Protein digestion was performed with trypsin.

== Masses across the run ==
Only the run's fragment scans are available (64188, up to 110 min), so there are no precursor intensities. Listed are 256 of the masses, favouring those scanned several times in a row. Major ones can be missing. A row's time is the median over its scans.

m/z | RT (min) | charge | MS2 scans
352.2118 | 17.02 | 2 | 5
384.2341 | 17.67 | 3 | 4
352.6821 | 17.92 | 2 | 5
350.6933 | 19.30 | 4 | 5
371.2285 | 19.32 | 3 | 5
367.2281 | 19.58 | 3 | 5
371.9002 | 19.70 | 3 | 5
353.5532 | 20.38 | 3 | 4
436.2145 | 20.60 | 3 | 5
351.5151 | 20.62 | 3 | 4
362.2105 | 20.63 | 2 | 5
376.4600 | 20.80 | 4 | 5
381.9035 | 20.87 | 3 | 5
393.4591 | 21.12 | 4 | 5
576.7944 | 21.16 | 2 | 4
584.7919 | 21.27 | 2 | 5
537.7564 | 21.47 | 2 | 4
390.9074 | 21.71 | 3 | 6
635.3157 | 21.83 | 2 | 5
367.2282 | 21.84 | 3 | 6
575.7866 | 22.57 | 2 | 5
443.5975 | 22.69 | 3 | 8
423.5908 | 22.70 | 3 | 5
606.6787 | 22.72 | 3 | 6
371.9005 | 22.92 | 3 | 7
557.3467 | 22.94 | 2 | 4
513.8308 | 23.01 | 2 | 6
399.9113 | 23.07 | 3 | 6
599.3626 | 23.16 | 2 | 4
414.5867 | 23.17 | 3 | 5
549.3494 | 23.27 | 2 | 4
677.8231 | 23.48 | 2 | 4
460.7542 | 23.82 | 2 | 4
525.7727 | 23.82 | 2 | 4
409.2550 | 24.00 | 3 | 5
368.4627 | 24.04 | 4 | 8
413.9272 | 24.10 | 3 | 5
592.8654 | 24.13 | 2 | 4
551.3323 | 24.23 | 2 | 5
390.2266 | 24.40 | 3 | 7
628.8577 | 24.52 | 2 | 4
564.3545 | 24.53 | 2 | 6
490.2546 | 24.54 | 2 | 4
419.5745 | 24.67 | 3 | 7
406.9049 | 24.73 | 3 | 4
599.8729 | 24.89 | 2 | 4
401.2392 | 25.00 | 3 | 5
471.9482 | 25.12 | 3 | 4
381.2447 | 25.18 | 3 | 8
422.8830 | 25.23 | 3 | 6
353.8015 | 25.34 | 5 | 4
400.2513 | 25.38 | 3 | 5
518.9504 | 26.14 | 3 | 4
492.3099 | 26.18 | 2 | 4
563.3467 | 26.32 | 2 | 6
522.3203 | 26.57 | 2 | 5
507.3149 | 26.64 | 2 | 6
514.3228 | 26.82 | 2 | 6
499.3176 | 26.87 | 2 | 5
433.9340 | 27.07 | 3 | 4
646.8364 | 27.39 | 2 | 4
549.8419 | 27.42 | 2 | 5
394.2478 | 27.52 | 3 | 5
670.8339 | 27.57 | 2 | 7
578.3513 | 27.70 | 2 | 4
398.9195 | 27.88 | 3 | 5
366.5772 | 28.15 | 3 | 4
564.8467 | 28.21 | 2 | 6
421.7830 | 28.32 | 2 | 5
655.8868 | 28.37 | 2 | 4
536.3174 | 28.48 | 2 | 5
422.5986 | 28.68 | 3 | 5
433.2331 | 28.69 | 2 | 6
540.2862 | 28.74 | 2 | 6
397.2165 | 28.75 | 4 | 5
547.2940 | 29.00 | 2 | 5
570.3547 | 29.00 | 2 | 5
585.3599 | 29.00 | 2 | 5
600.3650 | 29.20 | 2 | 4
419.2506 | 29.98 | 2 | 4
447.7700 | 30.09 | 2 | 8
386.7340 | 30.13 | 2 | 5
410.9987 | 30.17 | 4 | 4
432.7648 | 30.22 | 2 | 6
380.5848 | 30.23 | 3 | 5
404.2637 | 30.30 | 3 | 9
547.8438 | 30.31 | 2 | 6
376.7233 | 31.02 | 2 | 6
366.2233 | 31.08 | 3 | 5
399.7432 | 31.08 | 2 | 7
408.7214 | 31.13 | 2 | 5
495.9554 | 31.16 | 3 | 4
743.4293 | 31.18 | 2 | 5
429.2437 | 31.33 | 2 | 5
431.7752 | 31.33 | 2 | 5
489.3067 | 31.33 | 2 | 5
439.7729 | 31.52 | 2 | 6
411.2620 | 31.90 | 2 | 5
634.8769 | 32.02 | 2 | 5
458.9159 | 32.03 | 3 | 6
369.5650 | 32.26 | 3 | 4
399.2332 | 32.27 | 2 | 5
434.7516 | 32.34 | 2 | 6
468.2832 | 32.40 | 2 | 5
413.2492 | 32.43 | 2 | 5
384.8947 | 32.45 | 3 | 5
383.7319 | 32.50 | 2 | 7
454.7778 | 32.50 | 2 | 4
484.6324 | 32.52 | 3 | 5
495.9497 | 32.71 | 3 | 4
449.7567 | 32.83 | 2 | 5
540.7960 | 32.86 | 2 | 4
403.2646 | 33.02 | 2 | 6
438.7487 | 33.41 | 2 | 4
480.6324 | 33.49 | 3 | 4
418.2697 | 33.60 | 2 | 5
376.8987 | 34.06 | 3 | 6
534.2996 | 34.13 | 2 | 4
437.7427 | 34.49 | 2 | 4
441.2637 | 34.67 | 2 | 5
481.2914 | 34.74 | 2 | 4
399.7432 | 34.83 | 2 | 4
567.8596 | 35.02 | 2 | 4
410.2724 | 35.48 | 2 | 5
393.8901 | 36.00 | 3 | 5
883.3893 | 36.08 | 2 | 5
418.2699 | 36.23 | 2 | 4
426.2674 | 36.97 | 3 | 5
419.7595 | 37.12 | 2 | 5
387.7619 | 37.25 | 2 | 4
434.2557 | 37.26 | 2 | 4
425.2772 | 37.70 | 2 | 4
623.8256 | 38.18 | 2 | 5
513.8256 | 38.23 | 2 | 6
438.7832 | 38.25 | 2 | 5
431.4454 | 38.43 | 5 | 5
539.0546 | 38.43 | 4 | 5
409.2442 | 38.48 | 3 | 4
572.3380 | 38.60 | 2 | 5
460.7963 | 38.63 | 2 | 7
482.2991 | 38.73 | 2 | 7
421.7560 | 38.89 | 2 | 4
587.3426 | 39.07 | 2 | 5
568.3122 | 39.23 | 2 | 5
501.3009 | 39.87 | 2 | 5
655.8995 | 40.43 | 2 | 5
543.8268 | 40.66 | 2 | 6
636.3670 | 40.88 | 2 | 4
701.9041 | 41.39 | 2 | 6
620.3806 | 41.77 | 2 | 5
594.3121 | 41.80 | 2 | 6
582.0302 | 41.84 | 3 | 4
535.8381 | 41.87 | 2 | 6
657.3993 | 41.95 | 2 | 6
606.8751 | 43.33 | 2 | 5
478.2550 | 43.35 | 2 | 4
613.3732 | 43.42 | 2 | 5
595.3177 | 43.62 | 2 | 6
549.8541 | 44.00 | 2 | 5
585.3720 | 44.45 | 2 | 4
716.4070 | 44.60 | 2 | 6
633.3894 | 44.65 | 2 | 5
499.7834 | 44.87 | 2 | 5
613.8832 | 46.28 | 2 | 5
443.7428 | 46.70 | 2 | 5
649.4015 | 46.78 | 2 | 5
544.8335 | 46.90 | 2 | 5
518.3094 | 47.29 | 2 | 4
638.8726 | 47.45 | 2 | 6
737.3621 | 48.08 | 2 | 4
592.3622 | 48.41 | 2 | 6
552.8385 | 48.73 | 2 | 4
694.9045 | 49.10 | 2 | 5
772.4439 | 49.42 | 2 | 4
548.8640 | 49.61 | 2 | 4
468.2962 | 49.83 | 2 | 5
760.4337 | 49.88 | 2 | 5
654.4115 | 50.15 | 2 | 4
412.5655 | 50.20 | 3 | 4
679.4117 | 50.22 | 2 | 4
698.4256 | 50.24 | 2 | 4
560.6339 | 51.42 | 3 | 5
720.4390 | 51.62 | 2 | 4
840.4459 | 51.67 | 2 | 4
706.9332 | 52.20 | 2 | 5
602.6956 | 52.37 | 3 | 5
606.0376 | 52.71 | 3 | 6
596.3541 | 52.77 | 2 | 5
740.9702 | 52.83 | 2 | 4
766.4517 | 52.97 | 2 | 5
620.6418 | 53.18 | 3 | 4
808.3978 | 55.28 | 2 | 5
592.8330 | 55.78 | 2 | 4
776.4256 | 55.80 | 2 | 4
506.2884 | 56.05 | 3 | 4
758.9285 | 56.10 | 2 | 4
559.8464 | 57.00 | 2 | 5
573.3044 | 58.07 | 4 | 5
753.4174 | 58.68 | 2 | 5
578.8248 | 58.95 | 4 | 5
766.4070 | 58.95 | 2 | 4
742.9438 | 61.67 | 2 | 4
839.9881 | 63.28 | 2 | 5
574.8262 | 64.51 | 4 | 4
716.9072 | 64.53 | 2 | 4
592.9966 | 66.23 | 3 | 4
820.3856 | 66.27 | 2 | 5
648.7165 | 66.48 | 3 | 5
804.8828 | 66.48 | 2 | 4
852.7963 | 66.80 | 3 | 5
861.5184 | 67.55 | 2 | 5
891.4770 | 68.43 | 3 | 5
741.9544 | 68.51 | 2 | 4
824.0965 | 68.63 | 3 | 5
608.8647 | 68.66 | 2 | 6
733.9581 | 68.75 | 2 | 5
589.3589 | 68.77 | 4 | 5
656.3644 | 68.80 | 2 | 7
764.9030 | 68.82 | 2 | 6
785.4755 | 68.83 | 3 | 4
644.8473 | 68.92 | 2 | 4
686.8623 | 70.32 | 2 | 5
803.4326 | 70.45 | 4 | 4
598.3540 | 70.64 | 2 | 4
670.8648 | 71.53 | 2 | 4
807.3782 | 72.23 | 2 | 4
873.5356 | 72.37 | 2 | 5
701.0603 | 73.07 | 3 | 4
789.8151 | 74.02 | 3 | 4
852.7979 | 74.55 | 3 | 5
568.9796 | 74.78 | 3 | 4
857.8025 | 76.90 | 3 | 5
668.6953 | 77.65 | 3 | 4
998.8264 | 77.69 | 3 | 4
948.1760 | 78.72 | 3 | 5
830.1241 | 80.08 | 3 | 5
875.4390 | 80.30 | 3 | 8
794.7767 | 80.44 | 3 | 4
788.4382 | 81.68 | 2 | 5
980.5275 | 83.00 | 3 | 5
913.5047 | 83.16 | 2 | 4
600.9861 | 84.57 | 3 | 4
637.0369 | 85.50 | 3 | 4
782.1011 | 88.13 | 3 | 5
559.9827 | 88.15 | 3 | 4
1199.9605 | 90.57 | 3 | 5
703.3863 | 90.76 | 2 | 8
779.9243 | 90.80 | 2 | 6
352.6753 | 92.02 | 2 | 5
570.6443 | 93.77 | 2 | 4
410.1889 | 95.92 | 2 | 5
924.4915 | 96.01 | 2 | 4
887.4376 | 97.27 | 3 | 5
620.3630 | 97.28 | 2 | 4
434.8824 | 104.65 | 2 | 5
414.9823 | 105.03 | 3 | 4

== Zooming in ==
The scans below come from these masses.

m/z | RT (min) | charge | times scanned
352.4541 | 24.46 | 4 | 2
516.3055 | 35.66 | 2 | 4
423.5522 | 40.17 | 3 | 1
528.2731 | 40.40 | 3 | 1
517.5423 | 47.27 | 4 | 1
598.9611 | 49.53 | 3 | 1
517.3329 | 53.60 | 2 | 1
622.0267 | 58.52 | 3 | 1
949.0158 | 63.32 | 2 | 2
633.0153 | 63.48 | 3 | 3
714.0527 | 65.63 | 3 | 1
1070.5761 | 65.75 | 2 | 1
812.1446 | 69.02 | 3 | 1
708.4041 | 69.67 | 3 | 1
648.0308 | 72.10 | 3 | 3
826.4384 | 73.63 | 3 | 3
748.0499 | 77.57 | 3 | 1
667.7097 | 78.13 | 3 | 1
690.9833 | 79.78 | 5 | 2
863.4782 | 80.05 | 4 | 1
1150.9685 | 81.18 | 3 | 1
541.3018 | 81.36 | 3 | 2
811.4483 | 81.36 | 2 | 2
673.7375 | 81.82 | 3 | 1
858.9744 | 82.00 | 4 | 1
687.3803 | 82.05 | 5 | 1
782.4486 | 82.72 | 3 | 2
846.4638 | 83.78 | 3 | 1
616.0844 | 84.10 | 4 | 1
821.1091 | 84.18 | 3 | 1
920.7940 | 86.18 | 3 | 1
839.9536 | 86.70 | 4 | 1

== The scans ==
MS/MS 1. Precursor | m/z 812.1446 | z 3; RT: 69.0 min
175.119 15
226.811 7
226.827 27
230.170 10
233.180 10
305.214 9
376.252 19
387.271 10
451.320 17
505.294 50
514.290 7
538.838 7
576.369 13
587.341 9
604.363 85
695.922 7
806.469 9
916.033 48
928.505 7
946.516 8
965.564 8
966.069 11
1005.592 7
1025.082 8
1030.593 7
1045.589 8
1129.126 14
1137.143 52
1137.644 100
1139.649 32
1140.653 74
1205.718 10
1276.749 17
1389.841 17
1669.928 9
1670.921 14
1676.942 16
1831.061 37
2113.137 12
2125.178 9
Rank 1: (tmtpro)-AEVPSGTVLAEK(tmtpro)QELVR
Confidence: 99%
Peak labels: y1 175.119, y3 387.271, y6^2 538.838, y7 1205.718, y8 1276.749, y9 1389.841, y14 1831.061, y14^2 916.033, y15^2 965.564, b1 376.252, b2 505.294, b3 604.363, b7 946.516, b8 1045.589, b7-H2O 928.505, b9-H2O 1140.653, a3 576.369, precursor-NH3^3 806.469, intact tag 305.214, y15^2 iso1 966.069

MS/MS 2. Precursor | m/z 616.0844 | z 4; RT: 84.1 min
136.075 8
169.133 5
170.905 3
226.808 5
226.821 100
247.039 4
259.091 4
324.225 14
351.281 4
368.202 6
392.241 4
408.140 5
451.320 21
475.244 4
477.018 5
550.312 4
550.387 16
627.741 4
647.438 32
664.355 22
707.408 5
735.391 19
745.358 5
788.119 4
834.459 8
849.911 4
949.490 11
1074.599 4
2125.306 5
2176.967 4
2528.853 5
Rank 1: (tmtpro)-SGTNAVDYEELMSLPVK(tmtpro)
Confidence: 99%
Peak labels: y1 451.320, y2 550.387, y3 647.438, y3^2 324.225, b1 392.241, b3 550.312, b4 664.355, b5 735.391, b6 834.459, b7 949.490, internal EE 259.091, internal DYE 408.140, imm. Y 136.075

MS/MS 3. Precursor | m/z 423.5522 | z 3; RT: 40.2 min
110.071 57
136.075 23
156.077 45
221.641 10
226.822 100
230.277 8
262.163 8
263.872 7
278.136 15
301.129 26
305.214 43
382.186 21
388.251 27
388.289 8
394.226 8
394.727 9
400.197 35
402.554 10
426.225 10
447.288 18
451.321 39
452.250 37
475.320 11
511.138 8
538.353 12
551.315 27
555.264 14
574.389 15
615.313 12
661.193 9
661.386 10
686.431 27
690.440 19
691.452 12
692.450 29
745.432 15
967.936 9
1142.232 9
Rank 1: (tmtpro)-M(ox)YVHYVH
Confidence: 98%
Peak labels: y1 156.077, y4 555.264, y4^2 278.136, b1 452.250, b2 615.313, b4^2 426.225, y3-H2O 400.197, b2-CH4SO 551.315, imm. H 110.071, imm. Y 136.075, intact tag 305.214

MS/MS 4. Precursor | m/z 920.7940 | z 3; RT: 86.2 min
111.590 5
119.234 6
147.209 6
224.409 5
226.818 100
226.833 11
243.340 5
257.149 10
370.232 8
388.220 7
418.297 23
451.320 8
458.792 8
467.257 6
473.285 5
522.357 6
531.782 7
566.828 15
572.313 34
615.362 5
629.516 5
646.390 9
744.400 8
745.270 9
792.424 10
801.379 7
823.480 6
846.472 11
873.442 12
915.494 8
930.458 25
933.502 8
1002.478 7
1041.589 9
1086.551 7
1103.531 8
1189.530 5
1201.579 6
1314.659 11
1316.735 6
Rank 1: (tmtpro)-IPMEASFDSYVITESVDPAQTR
Confidence: 90%
Peak labels: y5 572.313, y8 873.442, y9 1002.478, y10 1103.531, b1 418.297, b3 646.390, b5 846.472, b6 933.502, b6-H2O 915.494

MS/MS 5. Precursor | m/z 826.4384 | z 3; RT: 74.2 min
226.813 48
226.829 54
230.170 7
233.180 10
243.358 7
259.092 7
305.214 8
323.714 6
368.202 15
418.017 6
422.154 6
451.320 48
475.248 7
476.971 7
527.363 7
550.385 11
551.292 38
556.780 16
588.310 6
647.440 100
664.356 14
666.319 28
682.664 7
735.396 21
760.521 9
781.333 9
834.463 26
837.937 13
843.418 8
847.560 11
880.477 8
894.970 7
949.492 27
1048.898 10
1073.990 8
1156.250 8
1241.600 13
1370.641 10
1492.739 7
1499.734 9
Against scan 2, the neutral mass is about 15.98 Da heavier. Shared peaks include scan 2's b4, b5, b6, b7, y1, y2 and y3.
Rank 1: (tmtpro)-SGTNAVDYEELM(ox)SLPVK(tmtpro)
Confidence: 99%
Peak labels: y1 451.320, y2 550.385, y3 647.440, y4 760.521, y5 847.560, b4 664.356, b5 735.396, b6 834.463, b7 949.492, b9 1241.600, b10 1370.641, internal EE 259.092, internal YEE 422.154, intact tag 305.214

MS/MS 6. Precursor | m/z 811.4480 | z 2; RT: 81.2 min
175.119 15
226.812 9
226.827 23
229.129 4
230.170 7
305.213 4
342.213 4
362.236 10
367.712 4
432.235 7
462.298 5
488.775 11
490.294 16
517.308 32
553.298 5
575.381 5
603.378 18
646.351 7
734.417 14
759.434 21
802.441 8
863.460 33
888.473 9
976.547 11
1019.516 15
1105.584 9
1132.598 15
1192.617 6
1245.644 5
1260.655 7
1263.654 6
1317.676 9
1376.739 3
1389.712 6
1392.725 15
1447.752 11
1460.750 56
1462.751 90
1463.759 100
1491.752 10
Rank 1: (tmtpro)-GQLMEIESALAR
Confidence: 99%
Peak labels: y1 175.119, y5 517.308, y6 646.351, y7 759.434, y8 888.473, y9 1019.516, y10 1132.598, y11 1260.655, b1 362.236, b2 490.294, b3 603.378, b4 734.417, b5 863.460, b6 976.547, b7 1105.584, b8 1192.617, b9 1263.654, b10 1376.739, y2-NH3 229.129, y3-NH3 342.213, b9-H2O 1245.644, a2 462.298, a3 575.381, precursor-H2O^2 802.441, intact tag 305.213

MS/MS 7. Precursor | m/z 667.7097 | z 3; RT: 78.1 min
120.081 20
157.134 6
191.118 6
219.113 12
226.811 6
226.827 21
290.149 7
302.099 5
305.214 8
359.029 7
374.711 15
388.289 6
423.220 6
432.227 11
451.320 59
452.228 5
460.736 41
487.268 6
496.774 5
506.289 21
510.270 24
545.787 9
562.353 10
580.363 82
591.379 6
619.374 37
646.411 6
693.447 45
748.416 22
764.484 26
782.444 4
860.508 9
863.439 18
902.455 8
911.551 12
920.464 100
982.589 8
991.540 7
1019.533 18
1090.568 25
Rank 1: (tmtpro)-SNLEDGVAFAIEK(tmtpro)
Confidence: 99%
Peak labels: y1 451.320, y2 580.363, y3 693.447, y4 764.484, y5 911.551, y6 982.589, b2 506.289, b3 619.374, b4 748.416, b5 863.439, b6 920.464, b7 1019.533, b8 1090.568, y2-H2O 562.353, b6-H2O 902.455, a3 591.379, a7 991.540, internal AF-CO 191.118, internal AF 219.113, internal AFA 290.149, internal EDG 302.099, imm. F 120.081, intact tag 305.214

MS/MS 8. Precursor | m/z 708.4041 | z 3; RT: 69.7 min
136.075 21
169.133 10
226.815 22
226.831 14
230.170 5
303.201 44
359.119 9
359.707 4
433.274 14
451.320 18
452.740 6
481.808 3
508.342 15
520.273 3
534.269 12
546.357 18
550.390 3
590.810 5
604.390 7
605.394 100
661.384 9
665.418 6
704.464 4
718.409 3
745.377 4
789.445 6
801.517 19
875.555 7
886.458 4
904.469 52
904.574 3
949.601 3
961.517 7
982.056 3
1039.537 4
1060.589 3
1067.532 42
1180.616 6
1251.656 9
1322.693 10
Rank 1: (tmtpro)-QIN(deam)GADYLAAPVPGK(tmtpro)
Confidence: 99%
Peak labels: y1 451.320, y2 508.342, y3 605.394, y3^2 303.201, y4 704.464, y5 801.517, b1 433.274, b2 546.357, b3 661.384, b4 718.409, b5 789.445, b6 904.469, b7 1067.532, b8 1180.616, b9 1251.656, b10 1322.693, b6-H2O 886.458, a7 1039.537, internal N(deam)GAD 359.119, imm. Y 136.075

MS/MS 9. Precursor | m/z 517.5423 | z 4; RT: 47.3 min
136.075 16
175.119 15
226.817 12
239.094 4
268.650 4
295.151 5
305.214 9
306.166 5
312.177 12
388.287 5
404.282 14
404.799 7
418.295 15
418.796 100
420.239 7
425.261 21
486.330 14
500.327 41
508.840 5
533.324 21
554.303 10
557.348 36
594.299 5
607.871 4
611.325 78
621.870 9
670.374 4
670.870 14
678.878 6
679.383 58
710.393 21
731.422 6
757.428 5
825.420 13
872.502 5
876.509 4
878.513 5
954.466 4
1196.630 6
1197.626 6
Rank 1: (tmtpro)-VK(tmtpro)YNEDVGELHR
Confidence: 99%
Peak labels: y1 175.119, y2 312.177, y3 425.261, y4 554.303, y5 611.325, y5^2 306.166, y6 710.393, y7 825.420, y8 954.466, b1 404.282, b2^2 418.796, b3^2 500.327, b4^2 557.348, b5^2 621.870, b6^2 679.383, b8^2 757.428, y2-NH3 295.151, y4-H2O^2 268.650, y5-NH3 594.299, b6-H2O^2 670.374, b6-NH3^2 670.870, imm. Y 136.075, intact tag 305.214

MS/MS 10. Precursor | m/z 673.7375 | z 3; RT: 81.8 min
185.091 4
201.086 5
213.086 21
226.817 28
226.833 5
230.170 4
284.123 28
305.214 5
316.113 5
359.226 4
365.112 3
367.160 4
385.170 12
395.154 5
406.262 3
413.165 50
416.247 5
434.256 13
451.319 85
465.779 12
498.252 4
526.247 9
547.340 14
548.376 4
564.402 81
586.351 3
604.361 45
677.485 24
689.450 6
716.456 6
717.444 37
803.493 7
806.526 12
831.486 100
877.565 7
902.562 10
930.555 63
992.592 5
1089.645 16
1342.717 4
Rank 1: (tmtpro)-ELGLNVPDAEIIK(tmtpro)
Confidence: 99%
Peak labels: y1 451.319, y2 564.402, y3 677.485, y4 806.526, y5 877.565, y6 992.592, y7 1089.645, b1 434.256, b2 547.340, b3 604.361, b4 717.444, b5 831.486, b6 930.555, b10 1342.717, b3-H2O 586.351, a1 406.262, a4 689.450, a5 803.493, a6 902.562, internal PD-CO 185.091, internal AE 201.086, internal PD 213.086, internal PDA 284.123, internal DAE 316.113, internal PDAE 413.165, internal PDAEI 526.247, intact tag 305.214

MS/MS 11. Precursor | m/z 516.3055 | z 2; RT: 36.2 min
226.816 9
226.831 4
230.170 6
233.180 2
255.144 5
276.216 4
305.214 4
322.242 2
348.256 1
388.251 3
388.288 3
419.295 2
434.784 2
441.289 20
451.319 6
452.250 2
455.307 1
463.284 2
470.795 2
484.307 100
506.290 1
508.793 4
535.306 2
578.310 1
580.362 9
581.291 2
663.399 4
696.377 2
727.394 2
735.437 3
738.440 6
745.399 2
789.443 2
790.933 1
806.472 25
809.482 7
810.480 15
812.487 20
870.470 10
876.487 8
Rank 1: no peptide assigned

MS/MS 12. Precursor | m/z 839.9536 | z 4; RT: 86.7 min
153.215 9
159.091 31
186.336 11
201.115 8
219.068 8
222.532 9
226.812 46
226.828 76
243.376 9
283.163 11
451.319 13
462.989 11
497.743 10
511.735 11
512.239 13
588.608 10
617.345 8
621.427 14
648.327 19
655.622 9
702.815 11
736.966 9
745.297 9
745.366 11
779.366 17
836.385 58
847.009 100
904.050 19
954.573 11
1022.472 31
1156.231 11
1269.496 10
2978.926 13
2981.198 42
Rank 1: (tmtpro)-NGGDMGWLEDATIPDELK(tmtpro)NAGLK(tmtpro)
Confidence: 90%
Peak labels: y1 451.319, y3 621.427, y10^2 847.009, b4 648.327, b5 779.366, b6 836.385, b7 1022.472, imm. W 159.091

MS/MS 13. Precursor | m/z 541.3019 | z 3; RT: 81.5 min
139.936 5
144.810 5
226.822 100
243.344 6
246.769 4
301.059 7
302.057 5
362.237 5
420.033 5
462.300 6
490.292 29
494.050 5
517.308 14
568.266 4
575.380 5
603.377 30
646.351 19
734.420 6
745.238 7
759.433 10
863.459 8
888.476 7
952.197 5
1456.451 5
Same neutral mass as scan 6, at another charge and at about the same time. Recurring here: scan 6's b2, b3, b4, b5, y5, y6, y7 and y8.
Rank 1: (tmtpro)-GQLMEIESALAR
Confidence: 99%
Peak labels: y5 517.308, y6 646.351, y7 759.433, y8 888.476, b1 362.237, b2 490.292, b3 603.377, b4 734.420, b5 863.459, a2 462.300, a3 575.380

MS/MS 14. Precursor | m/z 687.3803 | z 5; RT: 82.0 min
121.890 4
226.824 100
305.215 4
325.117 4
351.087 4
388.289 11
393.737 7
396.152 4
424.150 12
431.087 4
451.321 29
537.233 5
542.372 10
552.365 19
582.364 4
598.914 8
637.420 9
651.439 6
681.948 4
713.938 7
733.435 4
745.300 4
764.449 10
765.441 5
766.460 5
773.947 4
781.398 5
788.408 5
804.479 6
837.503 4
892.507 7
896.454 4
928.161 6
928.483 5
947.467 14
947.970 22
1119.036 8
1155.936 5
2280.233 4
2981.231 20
Rank 1: (tmtpro)-VLESAIANAEHNDGAD(-h2o)IDDLK(tmtpro)VTK(tmtpro)
Confidence: 15%
Could also be: (tmtpro)-VLESAIANAEHND(-h2o)GADIDDLK(tmtpro)VTK(tmtpro), probability 15%; (tmtpro)-VLESAIANAE(-h2o)HNDGADIDDLK(tmtpro)VTK(tmtpro), probability 5%
Too few site-determining ions to place the modification firmly.
Peak labels under the best match: y1 451.321, y2 552.365, y3 651.439, y4^2 542.372, y5^2 598.914, y7^2 713.938, b4 733.435, b5 804.479, b16^2 947.467, b19^2 1119.036, b21^3 928.161, intact tag 305.215, b16^2 iso1 947.970

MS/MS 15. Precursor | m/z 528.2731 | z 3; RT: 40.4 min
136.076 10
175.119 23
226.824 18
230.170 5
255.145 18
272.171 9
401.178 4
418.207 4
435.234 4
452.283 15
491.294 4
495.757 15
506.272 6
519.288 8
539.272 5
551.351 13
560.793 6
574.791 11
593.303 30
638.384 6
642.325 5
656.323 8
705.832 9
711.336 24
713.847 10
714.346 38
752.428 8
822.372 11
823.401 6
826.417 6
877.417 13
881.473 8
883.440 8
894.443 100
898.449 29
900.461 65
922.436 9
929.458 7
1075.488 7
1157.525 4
Rank 1: (tmtpro)-WNRNDSAYPR
Confidence: 99%
Peak labels: y1 175.119, y2 272.171, y3 435.234, y4 506.272, y5 593.303, y7 822.372, b1 491.294, b5^2 495.757, b6^2 539.272, b7^2 574.791, b8^2 656.323, y2-NH3 255.145, y3-NH3 418.207, y9-NH3 1075.488, imm. Y 136.076

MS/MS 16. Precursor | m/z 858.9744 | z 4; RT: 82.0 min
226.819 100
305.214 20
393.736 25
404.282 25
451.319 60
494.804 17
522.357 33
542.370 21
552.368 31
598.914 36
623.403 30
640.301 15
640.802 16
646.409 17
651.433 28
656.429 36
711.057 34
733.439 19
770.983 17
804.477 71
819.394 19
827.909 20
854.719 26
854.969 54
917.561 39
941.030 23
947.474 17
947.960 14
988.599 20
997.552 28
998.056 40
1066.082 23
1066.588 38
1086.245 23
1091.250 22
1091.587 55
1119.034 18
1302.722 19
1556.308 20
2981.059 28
Rank 1: (tmtpro)-VLESAIANAEHNDGAD(-h2o)IDDLK(tmtpro)VTK(tmtpro)
Confidence: 40%
Could also be: (tmtpro)-VLESAIANAEHND(-h2o)GADIDDLK(tmtpro)VTK(tmtpro), probability 40%; (tmtpro)-VLESAIANAEHNDGADID(-h2o)DLK(tmtpro)VTK(tmtpro), probability 5%
Too few site-determining ions to place the modification firmly.
Peak labels under the best match: y1 451.319, y2 552.368, y3 651.433, y4^2 542.370, y5^2 598.914, y6^2 656.429, y13^2 997.552, y14^2 1066.082, y14^3 711.057, b1 404.282, b3 646.409, b4 733.439, b5 804.477, b6 917.561, b7 988.599, b10 1302.722, b16^2 947.474, b19^2 1119.034, precursor-NH3^4 854.719, intact tag 305.214, precursor-NH3^4 iso1 854.969, y13^2 iso1 998.056, y14^2 iso1 1066.588

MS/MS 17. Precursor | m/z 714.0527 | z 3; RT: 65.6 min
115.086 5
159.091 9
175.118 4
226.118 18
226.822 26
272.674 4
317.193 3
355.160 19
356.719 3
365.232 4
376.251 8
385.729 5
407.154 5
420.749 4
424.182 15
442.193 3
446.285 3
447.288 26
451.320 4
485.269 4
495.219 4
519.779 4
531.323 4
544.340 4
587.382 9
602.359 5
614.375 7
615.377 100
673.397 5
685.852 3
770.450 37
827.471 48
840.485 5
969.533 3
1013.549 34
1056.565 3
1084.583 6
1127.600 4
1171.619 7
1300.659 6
Rank 1: (tmtpro)-AAPAPQESAWGPAATIAAR
Confidence: 99%
Peak labels: y1 175.118, y3 317.193, y5 531.323, y6 602.359, y7 673.397, y8 770.450, y8^2 385.729, y9 827.471, y10 1013.549, y11 1084.583, y12 1171.619, y13 1300.659, b1 376.251, b2 447.288, b3 544.340, b4 615.377, b6 840.485, b7 969.533, b8 1056.565, b9 1127.600, a4 587.382, internal PQ 226.118, internal PQE 355.160, internal PQES 442.193, imm. W 159.091

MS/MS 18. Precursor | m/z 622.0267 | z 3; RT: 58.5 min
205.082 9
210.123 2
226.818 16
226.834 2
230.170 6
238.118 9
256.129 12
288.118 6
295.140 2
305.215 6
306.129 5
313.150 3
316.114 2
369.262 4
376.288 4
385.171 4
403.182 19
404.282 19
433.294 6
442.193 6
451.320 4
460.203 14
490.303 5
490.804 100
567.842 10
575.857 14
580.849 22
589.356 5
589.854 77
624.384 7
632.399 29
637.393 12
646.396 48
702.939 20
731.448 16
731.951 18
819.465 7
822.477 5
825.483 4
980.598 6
Rank 1: (tmtpro)-K(tmtpro)QDPTILGPTGE
Confidence: 99%
Peak labels: y2 205.082, y3 306.129, y4 403.182, y5 460.203, b1^2 369.262, b2^2 433.294, b3 980.598, b3^2 490.804, b5^2 589.854, b6^2 646.396, b7^2 702.939, b8^2 731.448, y3-H2O 288.118, y4-H2O 385.171, y5-H2O 442.193, b5-H2O^2 580.849, b6-H2O^2 637.393, internal GPT-H2O 238.118, internal GPT 256.129, internal GPTG 313.150, intact tag 305.215, b8^2 iso1 731.951

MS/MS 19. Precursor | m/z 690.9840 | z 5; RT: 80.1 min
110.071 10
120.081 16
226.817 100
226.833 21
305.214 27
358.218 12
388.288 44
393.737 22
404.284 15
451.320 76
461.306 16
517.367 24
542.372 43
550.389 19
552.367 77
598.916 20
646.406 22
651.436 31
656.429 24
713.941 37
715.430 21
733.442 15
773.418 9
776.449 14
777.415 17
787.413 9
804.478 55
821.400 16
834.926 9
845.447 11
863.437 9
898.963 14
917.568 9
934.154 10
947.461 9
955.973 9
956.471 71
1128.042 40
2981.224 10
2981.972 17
Rank 1: (tmtpro)-VLESAIANAEHNDGADIDDLK(tmtpro)VTK(tmtpro)
Confidence: 99%
Peak labels: y1 451.320, y2 552.367, y3 651.436, y4^2 542.372, y5^2 598.916, y6^2 656.429, y7^2 713.941, y18^3 845.447, b1 404.284, b2 517.367, b3 646.406, b4 733.442, b5 804.478, b6 917.568, b12^2 777.415, b13^2 834.926, b14^2 863.437, b15^2 898.963, b16^2 956.471, b19^2 1128.042, b21^3 934.154, b4-H2O 715.430, b16-H2O^2 947.461, internal DDLK(tmtpro) 776.449, imm. H 110.071, intact tag 305.214

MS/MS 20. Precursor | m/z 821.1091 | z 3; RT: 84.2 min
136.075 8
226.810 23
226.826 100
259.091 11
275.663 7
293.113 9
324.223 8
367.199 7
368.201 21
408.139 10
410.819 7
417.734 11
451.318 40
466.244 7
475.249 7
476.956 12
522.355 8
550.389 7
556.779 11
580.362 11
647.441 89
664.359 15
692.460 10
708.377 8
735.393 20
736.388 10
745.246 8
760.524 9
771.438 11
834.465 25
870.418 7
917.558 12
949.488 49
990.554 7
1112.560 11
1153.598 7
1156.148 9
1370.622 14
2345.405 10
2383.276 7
Same neutral mass as scan 2, in a different charge state and at about the same time. Recurring here: scan 2's b4, b5, b6, b7, y1, y2, y3 and y3^2.
Rank 1: (tmtpro)-SGTNAVDYEELMSLPVK(tmtpro)
Confidence: 99%
Peak labels: y1 451.318, y2 550.389, y3 647.441, y3^2 324.223, y4 760.524, b4 664.359, b5 735.393, b6 834.465, b7 949.488, b8 1112.560, b10 1370.622, internal EE 259.091, internal YE 293.113, internal DYE 408.139, imm. Y 136.075

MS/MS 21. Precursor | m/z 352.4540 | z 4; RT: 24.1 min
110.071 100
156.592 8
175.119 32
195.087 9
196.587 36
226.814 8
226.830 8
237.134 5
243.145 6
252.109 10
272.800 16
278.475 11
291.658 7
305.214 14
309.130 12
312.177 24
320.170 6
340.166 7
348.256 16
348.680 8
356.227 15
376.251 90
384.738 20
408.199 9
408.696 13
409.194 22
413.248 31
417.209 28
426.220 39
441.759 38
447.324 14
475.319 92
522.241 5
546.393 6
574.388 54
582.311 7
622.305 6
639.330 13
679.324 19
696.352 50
Rank 1: (tmtpro)-AVVHGGGVNHR
Confidence: 99%
Peak labels: y1 175.119, y2 312.177, y2^2 156.592, y3 426.220, y5 582.311, y5^2 291.658, y6 639.330, y6^2 320.170, y7 696.352, y7^2 348.680, y8^2 417.209, y8^3 278.475, b1 376.251, b2 475.319, b3 574.388, b4^2 356.227, b5^2 384.738, b6^2 413.248, b7^2 441.759, y3-NH3 409.194, y6-NH3 622.305, y7-NH3 679.324, y7-NH3^2 340.166, y8-NH3^2 408.696, a1 348.256, a2 447.324, a3 546.393, internal HG 195.087, internal VH 237.134, internal NH 252.109, internal HGGG 309.130, internal GVNH 408.199, imm. H 110.071, intact tag 305.214

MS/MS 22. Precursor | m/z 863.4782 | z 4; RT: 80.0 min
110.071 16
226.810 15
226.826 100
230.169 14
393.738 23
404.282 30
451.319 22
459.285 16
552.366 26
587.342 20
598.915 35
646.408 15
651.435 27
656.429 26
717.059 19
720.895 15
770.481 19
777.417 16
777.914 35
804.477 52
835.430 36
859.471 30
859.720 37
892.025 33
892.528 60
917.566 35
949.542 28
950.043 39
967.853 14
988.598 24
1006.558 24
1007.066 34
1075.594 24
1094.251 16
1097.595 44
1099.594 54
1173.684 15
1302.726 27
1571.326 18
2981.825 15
The same neutral mass as scan 19, in a different charge state and at about the same time. Recurring here: scan 19's b5, b6, b12^2, y1, y2, y3, y5^2 and y6^2.
Rank 1: (tmtpro)-VLESAIANAEHNDGADIDDLK(tmtpro)VTK(tmtpro)
Confidence: 99%
Peak labels: y1 451.319, y2 552.366, y3 651.435, y5^2 598.915, y6^2 656.429, y8^2 770.481, y11^2 892.025, y12^2 949.542, y13^2 1006.558, y14^3 717.059, b1 404.282, b3 646.408, b5 804.477, b6 917.566, b7 988.598, b9 1173.684, b10 1302.726, b12^2 777.417, imm. H 110.071, y11^2 iso1 892.528, y12^2 iso1 950.043, y13^2 iso1 1007.066

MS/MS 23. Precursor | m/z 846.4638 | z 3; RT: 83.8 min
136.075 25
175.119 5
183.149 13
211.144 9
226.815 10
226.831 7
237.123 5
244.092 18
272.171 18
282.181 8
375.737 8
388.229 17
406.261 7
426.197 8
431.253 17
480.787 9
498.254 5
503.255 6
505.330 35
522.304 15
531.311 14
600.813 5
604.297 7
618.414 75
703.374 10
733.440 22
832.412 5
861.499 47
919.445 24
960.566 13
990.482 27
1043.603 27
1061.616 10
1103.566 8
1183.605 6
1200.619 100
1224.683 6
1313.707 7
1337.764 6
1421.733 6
Rank 1: (tmtpro)-TVIN(deam)QVTYLPIASEVTDVNR
Confidence: 98%
Peak labels: y1 175.119, y3 388.229, y4 503.255, y5 604.297, y6 703.374, y7 832.412, y8 919.445, y9 990.482, y10 1103.566, y11 1200.619, y11^2 600.813, y12 1313.707, b1 406.261, b2 505.330, b3 618.414, b4 733.440, b5 861.499, b6 960.566, b7 1061.616, b8 1224.683, b9 1337.764, b7-H2O 1043.603, internal LP-CO 183.149, internal LP 211.144, internal N(deam)Q 244.092, internal PIA 282.181, internal PIASE 498.254, imm. Y 136.075

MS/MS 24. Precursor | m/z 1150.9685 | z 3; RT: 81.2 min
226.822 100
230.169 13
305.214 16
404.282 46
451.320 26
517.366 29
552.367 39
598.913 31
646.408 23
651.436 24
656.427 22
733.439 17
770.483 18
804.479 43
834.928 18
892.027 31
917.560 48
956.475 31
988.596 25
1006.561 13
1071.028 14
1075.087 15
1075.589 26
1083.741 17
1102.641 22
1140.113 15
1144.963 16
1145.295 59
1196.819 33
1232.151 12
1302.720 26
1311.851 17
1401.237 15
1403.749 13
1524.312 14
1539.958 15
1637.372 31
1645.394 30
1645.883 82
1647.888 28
Same neutral mass as scan 22, in a different charge state. Shared peaks include scan 22's y1, y2, y3, y5^2, y6^2, y8^2, y11^2 and y13^2.
Rank 1: (tmtpro)-VLESAIANAEHNDGADIDDLK(tmtpro)VTK(tmtpro)
Confidence: 99%
Peak labels: y1 451.320, y2 552.367, y3 651.436, y4 1083.741, y5 1196.819, y5^2 598.913, y6 1311.851, y6^2 656.427, y8 1539.958, y8^2 770.483, y11^2 892.027, y13^2 1006.561, y14^2 1075.087, y17^2 1232.151, y23^2 1524.312, b1 404.282, b2 517.366, b3 646.408, b4 733.439, b5 804.479, b6 917.560, b7 988.596, b8 1102.641, b10 1302.720, b13^2 834.928, b16^2 956.475, precursor-H2O^3 1144.963, precursor-NH3^3 1145.295, intact tag 305.214, y14^2 iso1 1075.589

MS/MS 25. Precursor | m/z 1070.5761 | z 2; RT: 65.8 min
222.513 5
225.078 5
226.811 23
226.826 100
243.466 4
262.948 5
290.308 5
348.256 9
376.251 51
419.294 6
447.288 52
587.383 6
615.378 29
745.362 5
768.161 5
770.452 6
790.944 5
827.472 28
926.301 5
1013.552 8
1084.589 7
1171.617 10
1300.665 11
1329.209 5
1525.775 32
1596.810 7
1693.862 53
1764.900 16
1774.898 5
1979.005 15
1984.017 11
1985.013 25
The same neutral mass as scan 17, in a different charge state and at about the same time. Recurring here: that scan's b2, b4, y8, y9, y10, y11, y12 and y13.
Rank 1: (tmtpro)-AAPAPQESAWGPAATIAAR
Confidence: 99%
Peak labels: y8 770.452, y9 827.472, y10 1013.552, y11 1084.589, y12 1171.617, y13 1300.665, y15 1525.775, y16 1596.810, y17 1693.862, y18 1764.900, b1 376.251, b2 447.288, b4 615.378, a1 348.256, a2 419.294, a4 587.383

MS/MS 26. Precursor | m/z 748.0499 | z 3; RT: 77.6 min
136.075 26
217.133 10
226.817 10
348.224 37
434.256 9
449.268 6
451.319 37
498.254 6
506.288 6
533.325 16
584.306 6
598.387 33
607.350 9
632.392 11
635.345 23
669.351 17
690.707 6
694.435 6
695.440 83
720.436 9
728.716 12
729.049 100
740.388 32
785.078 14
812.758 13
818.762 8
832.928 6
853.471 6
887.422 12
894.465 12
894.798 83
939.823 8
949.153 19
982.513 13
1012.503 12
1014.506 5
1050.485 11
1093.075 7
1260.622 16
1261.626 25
Rank 1: (tmtpro)-GSGYAIEPLYGYETVYR
Confidence: 99%
Peak labels: y7 887.422, y8 1050.485, y10 1260.622, b2 449.268, b3 506.288, b4 669.351, b5 740.388, b6 853.471, b7 982.513, imm. Y 136.075

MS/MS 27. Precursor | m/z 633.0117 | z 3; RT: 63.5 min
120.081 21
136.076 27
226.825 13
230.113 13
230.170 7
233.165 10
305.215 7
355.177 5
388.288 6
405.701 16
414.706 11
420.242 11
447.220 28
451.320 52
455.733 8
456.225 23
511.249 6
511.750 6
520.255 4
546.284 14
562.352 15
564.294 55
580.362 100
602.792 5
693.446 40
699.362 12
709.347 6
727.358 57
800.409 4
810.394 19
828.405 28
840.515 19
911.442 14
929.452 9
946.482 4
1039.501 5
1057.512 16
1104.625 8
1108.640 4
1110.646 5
Rank 1: (tmtpro)-DGSYTTQFIEK(tmtpro)
Confidence: 99%
Peak labels: y1 451.320, y2 580.362, y3 693.446, y4 840.515, b1 420.242, b3 564.294, b4 727.358, b5 828.405, b6 929.452, b7 1057.512, y2-H2O 562.352, b3-H2O 546.284, b4-H2O 709.347, b5-H2O 810.394, b6-H2O 911.442, b7-H2O 1039.501, a4 699.362, a5 800.409, internal TQ 230.113, imm. F 120.081, imm. Y 136.076, intact tag 305.215

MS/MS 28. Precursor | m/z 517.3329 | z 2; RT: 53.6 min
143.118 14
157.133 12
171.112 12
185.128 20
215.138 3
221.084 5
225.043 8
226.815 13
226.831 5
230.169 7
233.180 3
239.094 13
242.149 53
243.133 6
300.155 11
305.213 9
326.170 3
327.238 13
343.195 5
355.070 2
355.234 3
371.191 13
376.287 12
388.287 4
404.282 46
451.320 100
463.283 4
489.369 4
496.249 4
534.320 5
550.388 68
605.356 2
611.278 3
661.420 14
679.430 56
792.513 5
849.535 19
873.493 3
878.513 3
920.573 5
Rank 1: IAGLEVK(tmtpro)
Confidence: 99%
Peak labels: y1 451.320, y2 550.388, y3 679.430, y4 792.513, y5 849.535, y6 920.573, b2 185.128, b3 242.149, b4 355.234, y3-H2O 661.420, a2 157.133, a4 327.238, internal GL-CO 143.118, internal GL 171.112, internal LE-CO 215.138, internal LE 243.133, internal GLE 300.155, internal AGLE 371.191, intact tag 305.213

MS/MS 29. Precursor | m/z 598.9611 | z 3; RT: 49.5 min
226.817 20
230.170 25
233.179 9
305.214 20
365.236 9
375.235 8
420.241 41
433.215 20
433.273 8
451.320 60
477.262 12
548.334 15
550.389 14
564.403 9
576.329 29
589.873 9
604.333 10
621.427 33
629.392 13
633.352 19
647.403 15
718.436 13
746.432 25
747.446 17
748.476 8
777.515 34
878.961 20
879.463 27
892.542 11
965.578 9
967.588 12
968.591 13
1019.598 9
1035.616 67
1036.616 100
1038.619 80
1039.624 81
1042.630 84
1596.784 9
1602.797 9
Rank 1: unknown

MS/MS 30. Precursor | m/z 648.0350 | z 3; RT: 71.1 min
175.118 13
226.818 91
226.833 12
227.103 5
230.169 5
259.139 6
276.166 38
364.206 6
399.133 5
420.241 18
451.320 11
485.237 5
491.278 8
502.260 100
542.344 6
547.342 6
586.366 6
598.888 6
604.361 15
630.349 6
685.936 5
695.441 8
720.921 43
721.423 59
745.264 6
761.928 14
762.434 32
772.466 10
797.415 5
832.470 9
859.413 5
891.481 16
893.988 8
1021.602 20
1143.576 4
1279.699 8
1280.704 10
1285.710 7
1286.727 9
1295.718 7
Rank 1: (tmtpro)-DARPLLLIEDPETR
Confidence: 99%
Peak labels: y1 175.118, y2 276.166, y4 502.260, y7 859.413, y11 1295.718, y13^2 761.928, b1 420.241, b2 491.278, b7^2 542.344, b8^2 598.888, b10^2 720.921, y2-NH3 259.139, y4-NH3 485.237, b3-NH3 630.349, b4-NH3^2 364.206, internal PE 227.103, b10^2 iso1 721.423

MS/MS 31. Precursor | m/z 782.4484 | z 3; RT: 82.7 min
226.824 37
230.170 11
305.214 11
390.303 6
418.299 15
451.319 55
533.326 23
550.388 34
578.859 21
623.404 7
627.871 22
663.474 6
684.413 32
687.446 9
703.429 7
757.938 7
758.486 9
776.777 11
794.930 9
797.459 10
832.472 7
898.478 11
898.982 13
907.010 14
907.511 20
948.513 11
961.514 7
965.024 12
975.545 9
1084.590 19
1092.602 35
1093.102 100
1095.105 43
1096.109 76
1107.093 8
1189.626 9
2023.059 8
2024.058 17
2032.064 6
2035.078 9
Rank 1: (tmtpro)-IDVAEELDRLEAHVK(tmtpro)
Confidence: 99%
Peak labels: y1 451.319, y2 550.388, y3 687.446, y4 758.486, y7^2 578.859, y13^2 907.010, b1 418.299, b2 533.326, b4 703.429, b5 832.472, b6 961.514, b8 1189.626, b13^2 898.478, a1 390.303, precursor-NH3^3 776.777, intact tag 305.214, b13^2 iso1 898.982, y13^2 iso1 907.511

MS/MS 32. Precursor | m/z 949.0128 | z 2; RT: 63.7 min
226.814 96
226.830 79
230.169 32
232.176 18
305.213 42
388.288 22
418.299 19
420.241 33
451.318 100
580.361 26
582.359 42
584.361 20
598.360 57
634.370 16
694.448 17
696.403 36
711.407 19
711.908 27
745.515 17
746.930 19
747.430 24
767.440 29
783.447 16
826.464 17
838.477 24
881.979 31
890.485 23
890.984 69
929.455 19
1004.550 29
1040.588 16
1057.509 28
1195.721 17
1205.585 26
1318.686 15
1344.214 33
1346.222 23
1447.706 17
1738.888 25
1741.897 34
Same neutral mass as scan 27, at another charge and at about the same time. Recurring here: scan 27's b1, b6, b7, y1 and y2.
Rank 1: (tmtpro)-DGSYTTQFIEK(tmtpro)
Confidence: 99%
Peak labels: y1 451.318, y2 580.361, b1 420.241, b6 929.455, b7 1057.509, intact tag 305.213
Another precursor seems to contribute: (tmtpro)-LSEK(tmtpro)EPEAASELNAANMK(tmtpro) (3+, m/z 948.86): y2 582.359, b3 634.370, y3 696.403, y4 767.440, y5 838.477, b5 1195.721

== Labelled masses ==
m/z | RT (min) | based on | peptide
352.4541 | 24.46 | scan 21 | (tmtpro)-AVVHGGGVNHR
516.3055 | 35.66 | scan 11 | unassigned
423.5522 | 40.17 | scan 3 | (tmtpro)-M(ox)YVHYVH
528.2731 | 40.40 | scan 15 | (tmtpro)-WNRNDSAYPR
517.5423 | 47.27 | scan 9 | (tmtpro)-VK(tmtpro)YNEDVGELHR
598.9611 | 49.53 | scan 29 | unassigned
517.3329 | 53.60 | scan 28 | IAGLEVK(tmtpro)
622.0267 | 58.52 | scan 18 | (tmtpro)-K(tmtpro)QDPTILGPTGE
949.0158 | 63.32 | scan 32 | (tmtpro)-DGSYTTQFIEK(tmtpro)
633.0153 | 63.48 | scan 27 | (tmtpro)-DGSYTTQFIEK(tmtpro)
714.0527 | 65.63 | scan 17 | (tmtpro)-AAPAPQESAWGPAATIAAR
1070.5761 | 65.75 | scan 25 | (tmtpro)-AAPAPQESAWGPAATIAAR
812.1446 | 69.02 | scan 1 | (tmtpro)-AEVPSGTVLAEK(tmtpro)QELVR
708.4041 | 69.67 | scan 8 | (tmtpro)-QIN(deam)GADYLAAPVPGK(tmtpro)
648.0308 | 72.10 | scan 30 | (tmtpro)-DARPLLLIEDPETR
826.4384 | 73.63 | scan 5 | (tmtpro)-SGTNAVDYEELM(ox)SLPVK(tmtpro)
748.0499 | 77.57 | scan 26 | (tmtpro)-GSGYAIEPLYGYETVYR
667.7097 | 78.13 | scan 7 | (tmtpro)-SNLEDGVAFAIEK(tmtpro)
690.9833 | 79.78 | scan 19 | (tmtpro)-VLESAIANAEHNDGADIDDLK(tmtpro)VTK(tmtpro)
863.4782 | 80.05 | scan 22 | (tmtpro)-VLESAIANAEHNDGADIDDLK(tmtpro)VTK(tmtpro)
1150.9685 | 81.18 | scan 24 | (tmtpro)-VLESAIANAEHNDGADIDDLK(tmtpro)VTK(tmtpro)
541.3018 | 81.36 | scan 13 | (tmtpro)-GQLMEIESALAR
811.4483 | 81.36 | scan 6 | (tmtpro)-GQLMEIESALAR
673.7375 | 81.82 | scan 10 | (tmtpro)-ELGLNVPDAEIIK(tmtpro)
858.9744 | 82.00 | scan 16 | (tmtpro)-VLESAIANAEHNDGAD(-h2o)IDDLK(tmtpro)VTK(tmtpro) (site uncertain)
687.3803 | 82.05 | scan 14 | (tmtpro)-VLESAIANAEHNDGAD(-h2o)IDDLK(tmtpro)VTK(tmtpro) (only a guess)
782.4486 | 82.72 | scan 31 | (tmtpro)-IDVAEELDRLEAHVK(tmtpro)
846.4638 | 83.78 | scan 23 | (tmtpro)-TVIN(deam)QVTYLPIASEVTDVNR
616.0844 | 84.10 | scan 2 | (tmtpro)-SGTNAVDYEELMSLPVK(tmtpro)
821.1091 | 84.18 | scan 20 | (tmtpro)-SGTNAVDYEELMSLPVK(tmtpro)
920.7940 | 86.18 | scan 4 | (tmtpro)-IPMEASFDSYVITESVDPAQTR
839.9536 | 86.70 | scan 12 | (tmtpro)-NGGDMGWLEDATIPDELK(tmtpro)NAGLK(tmtpro)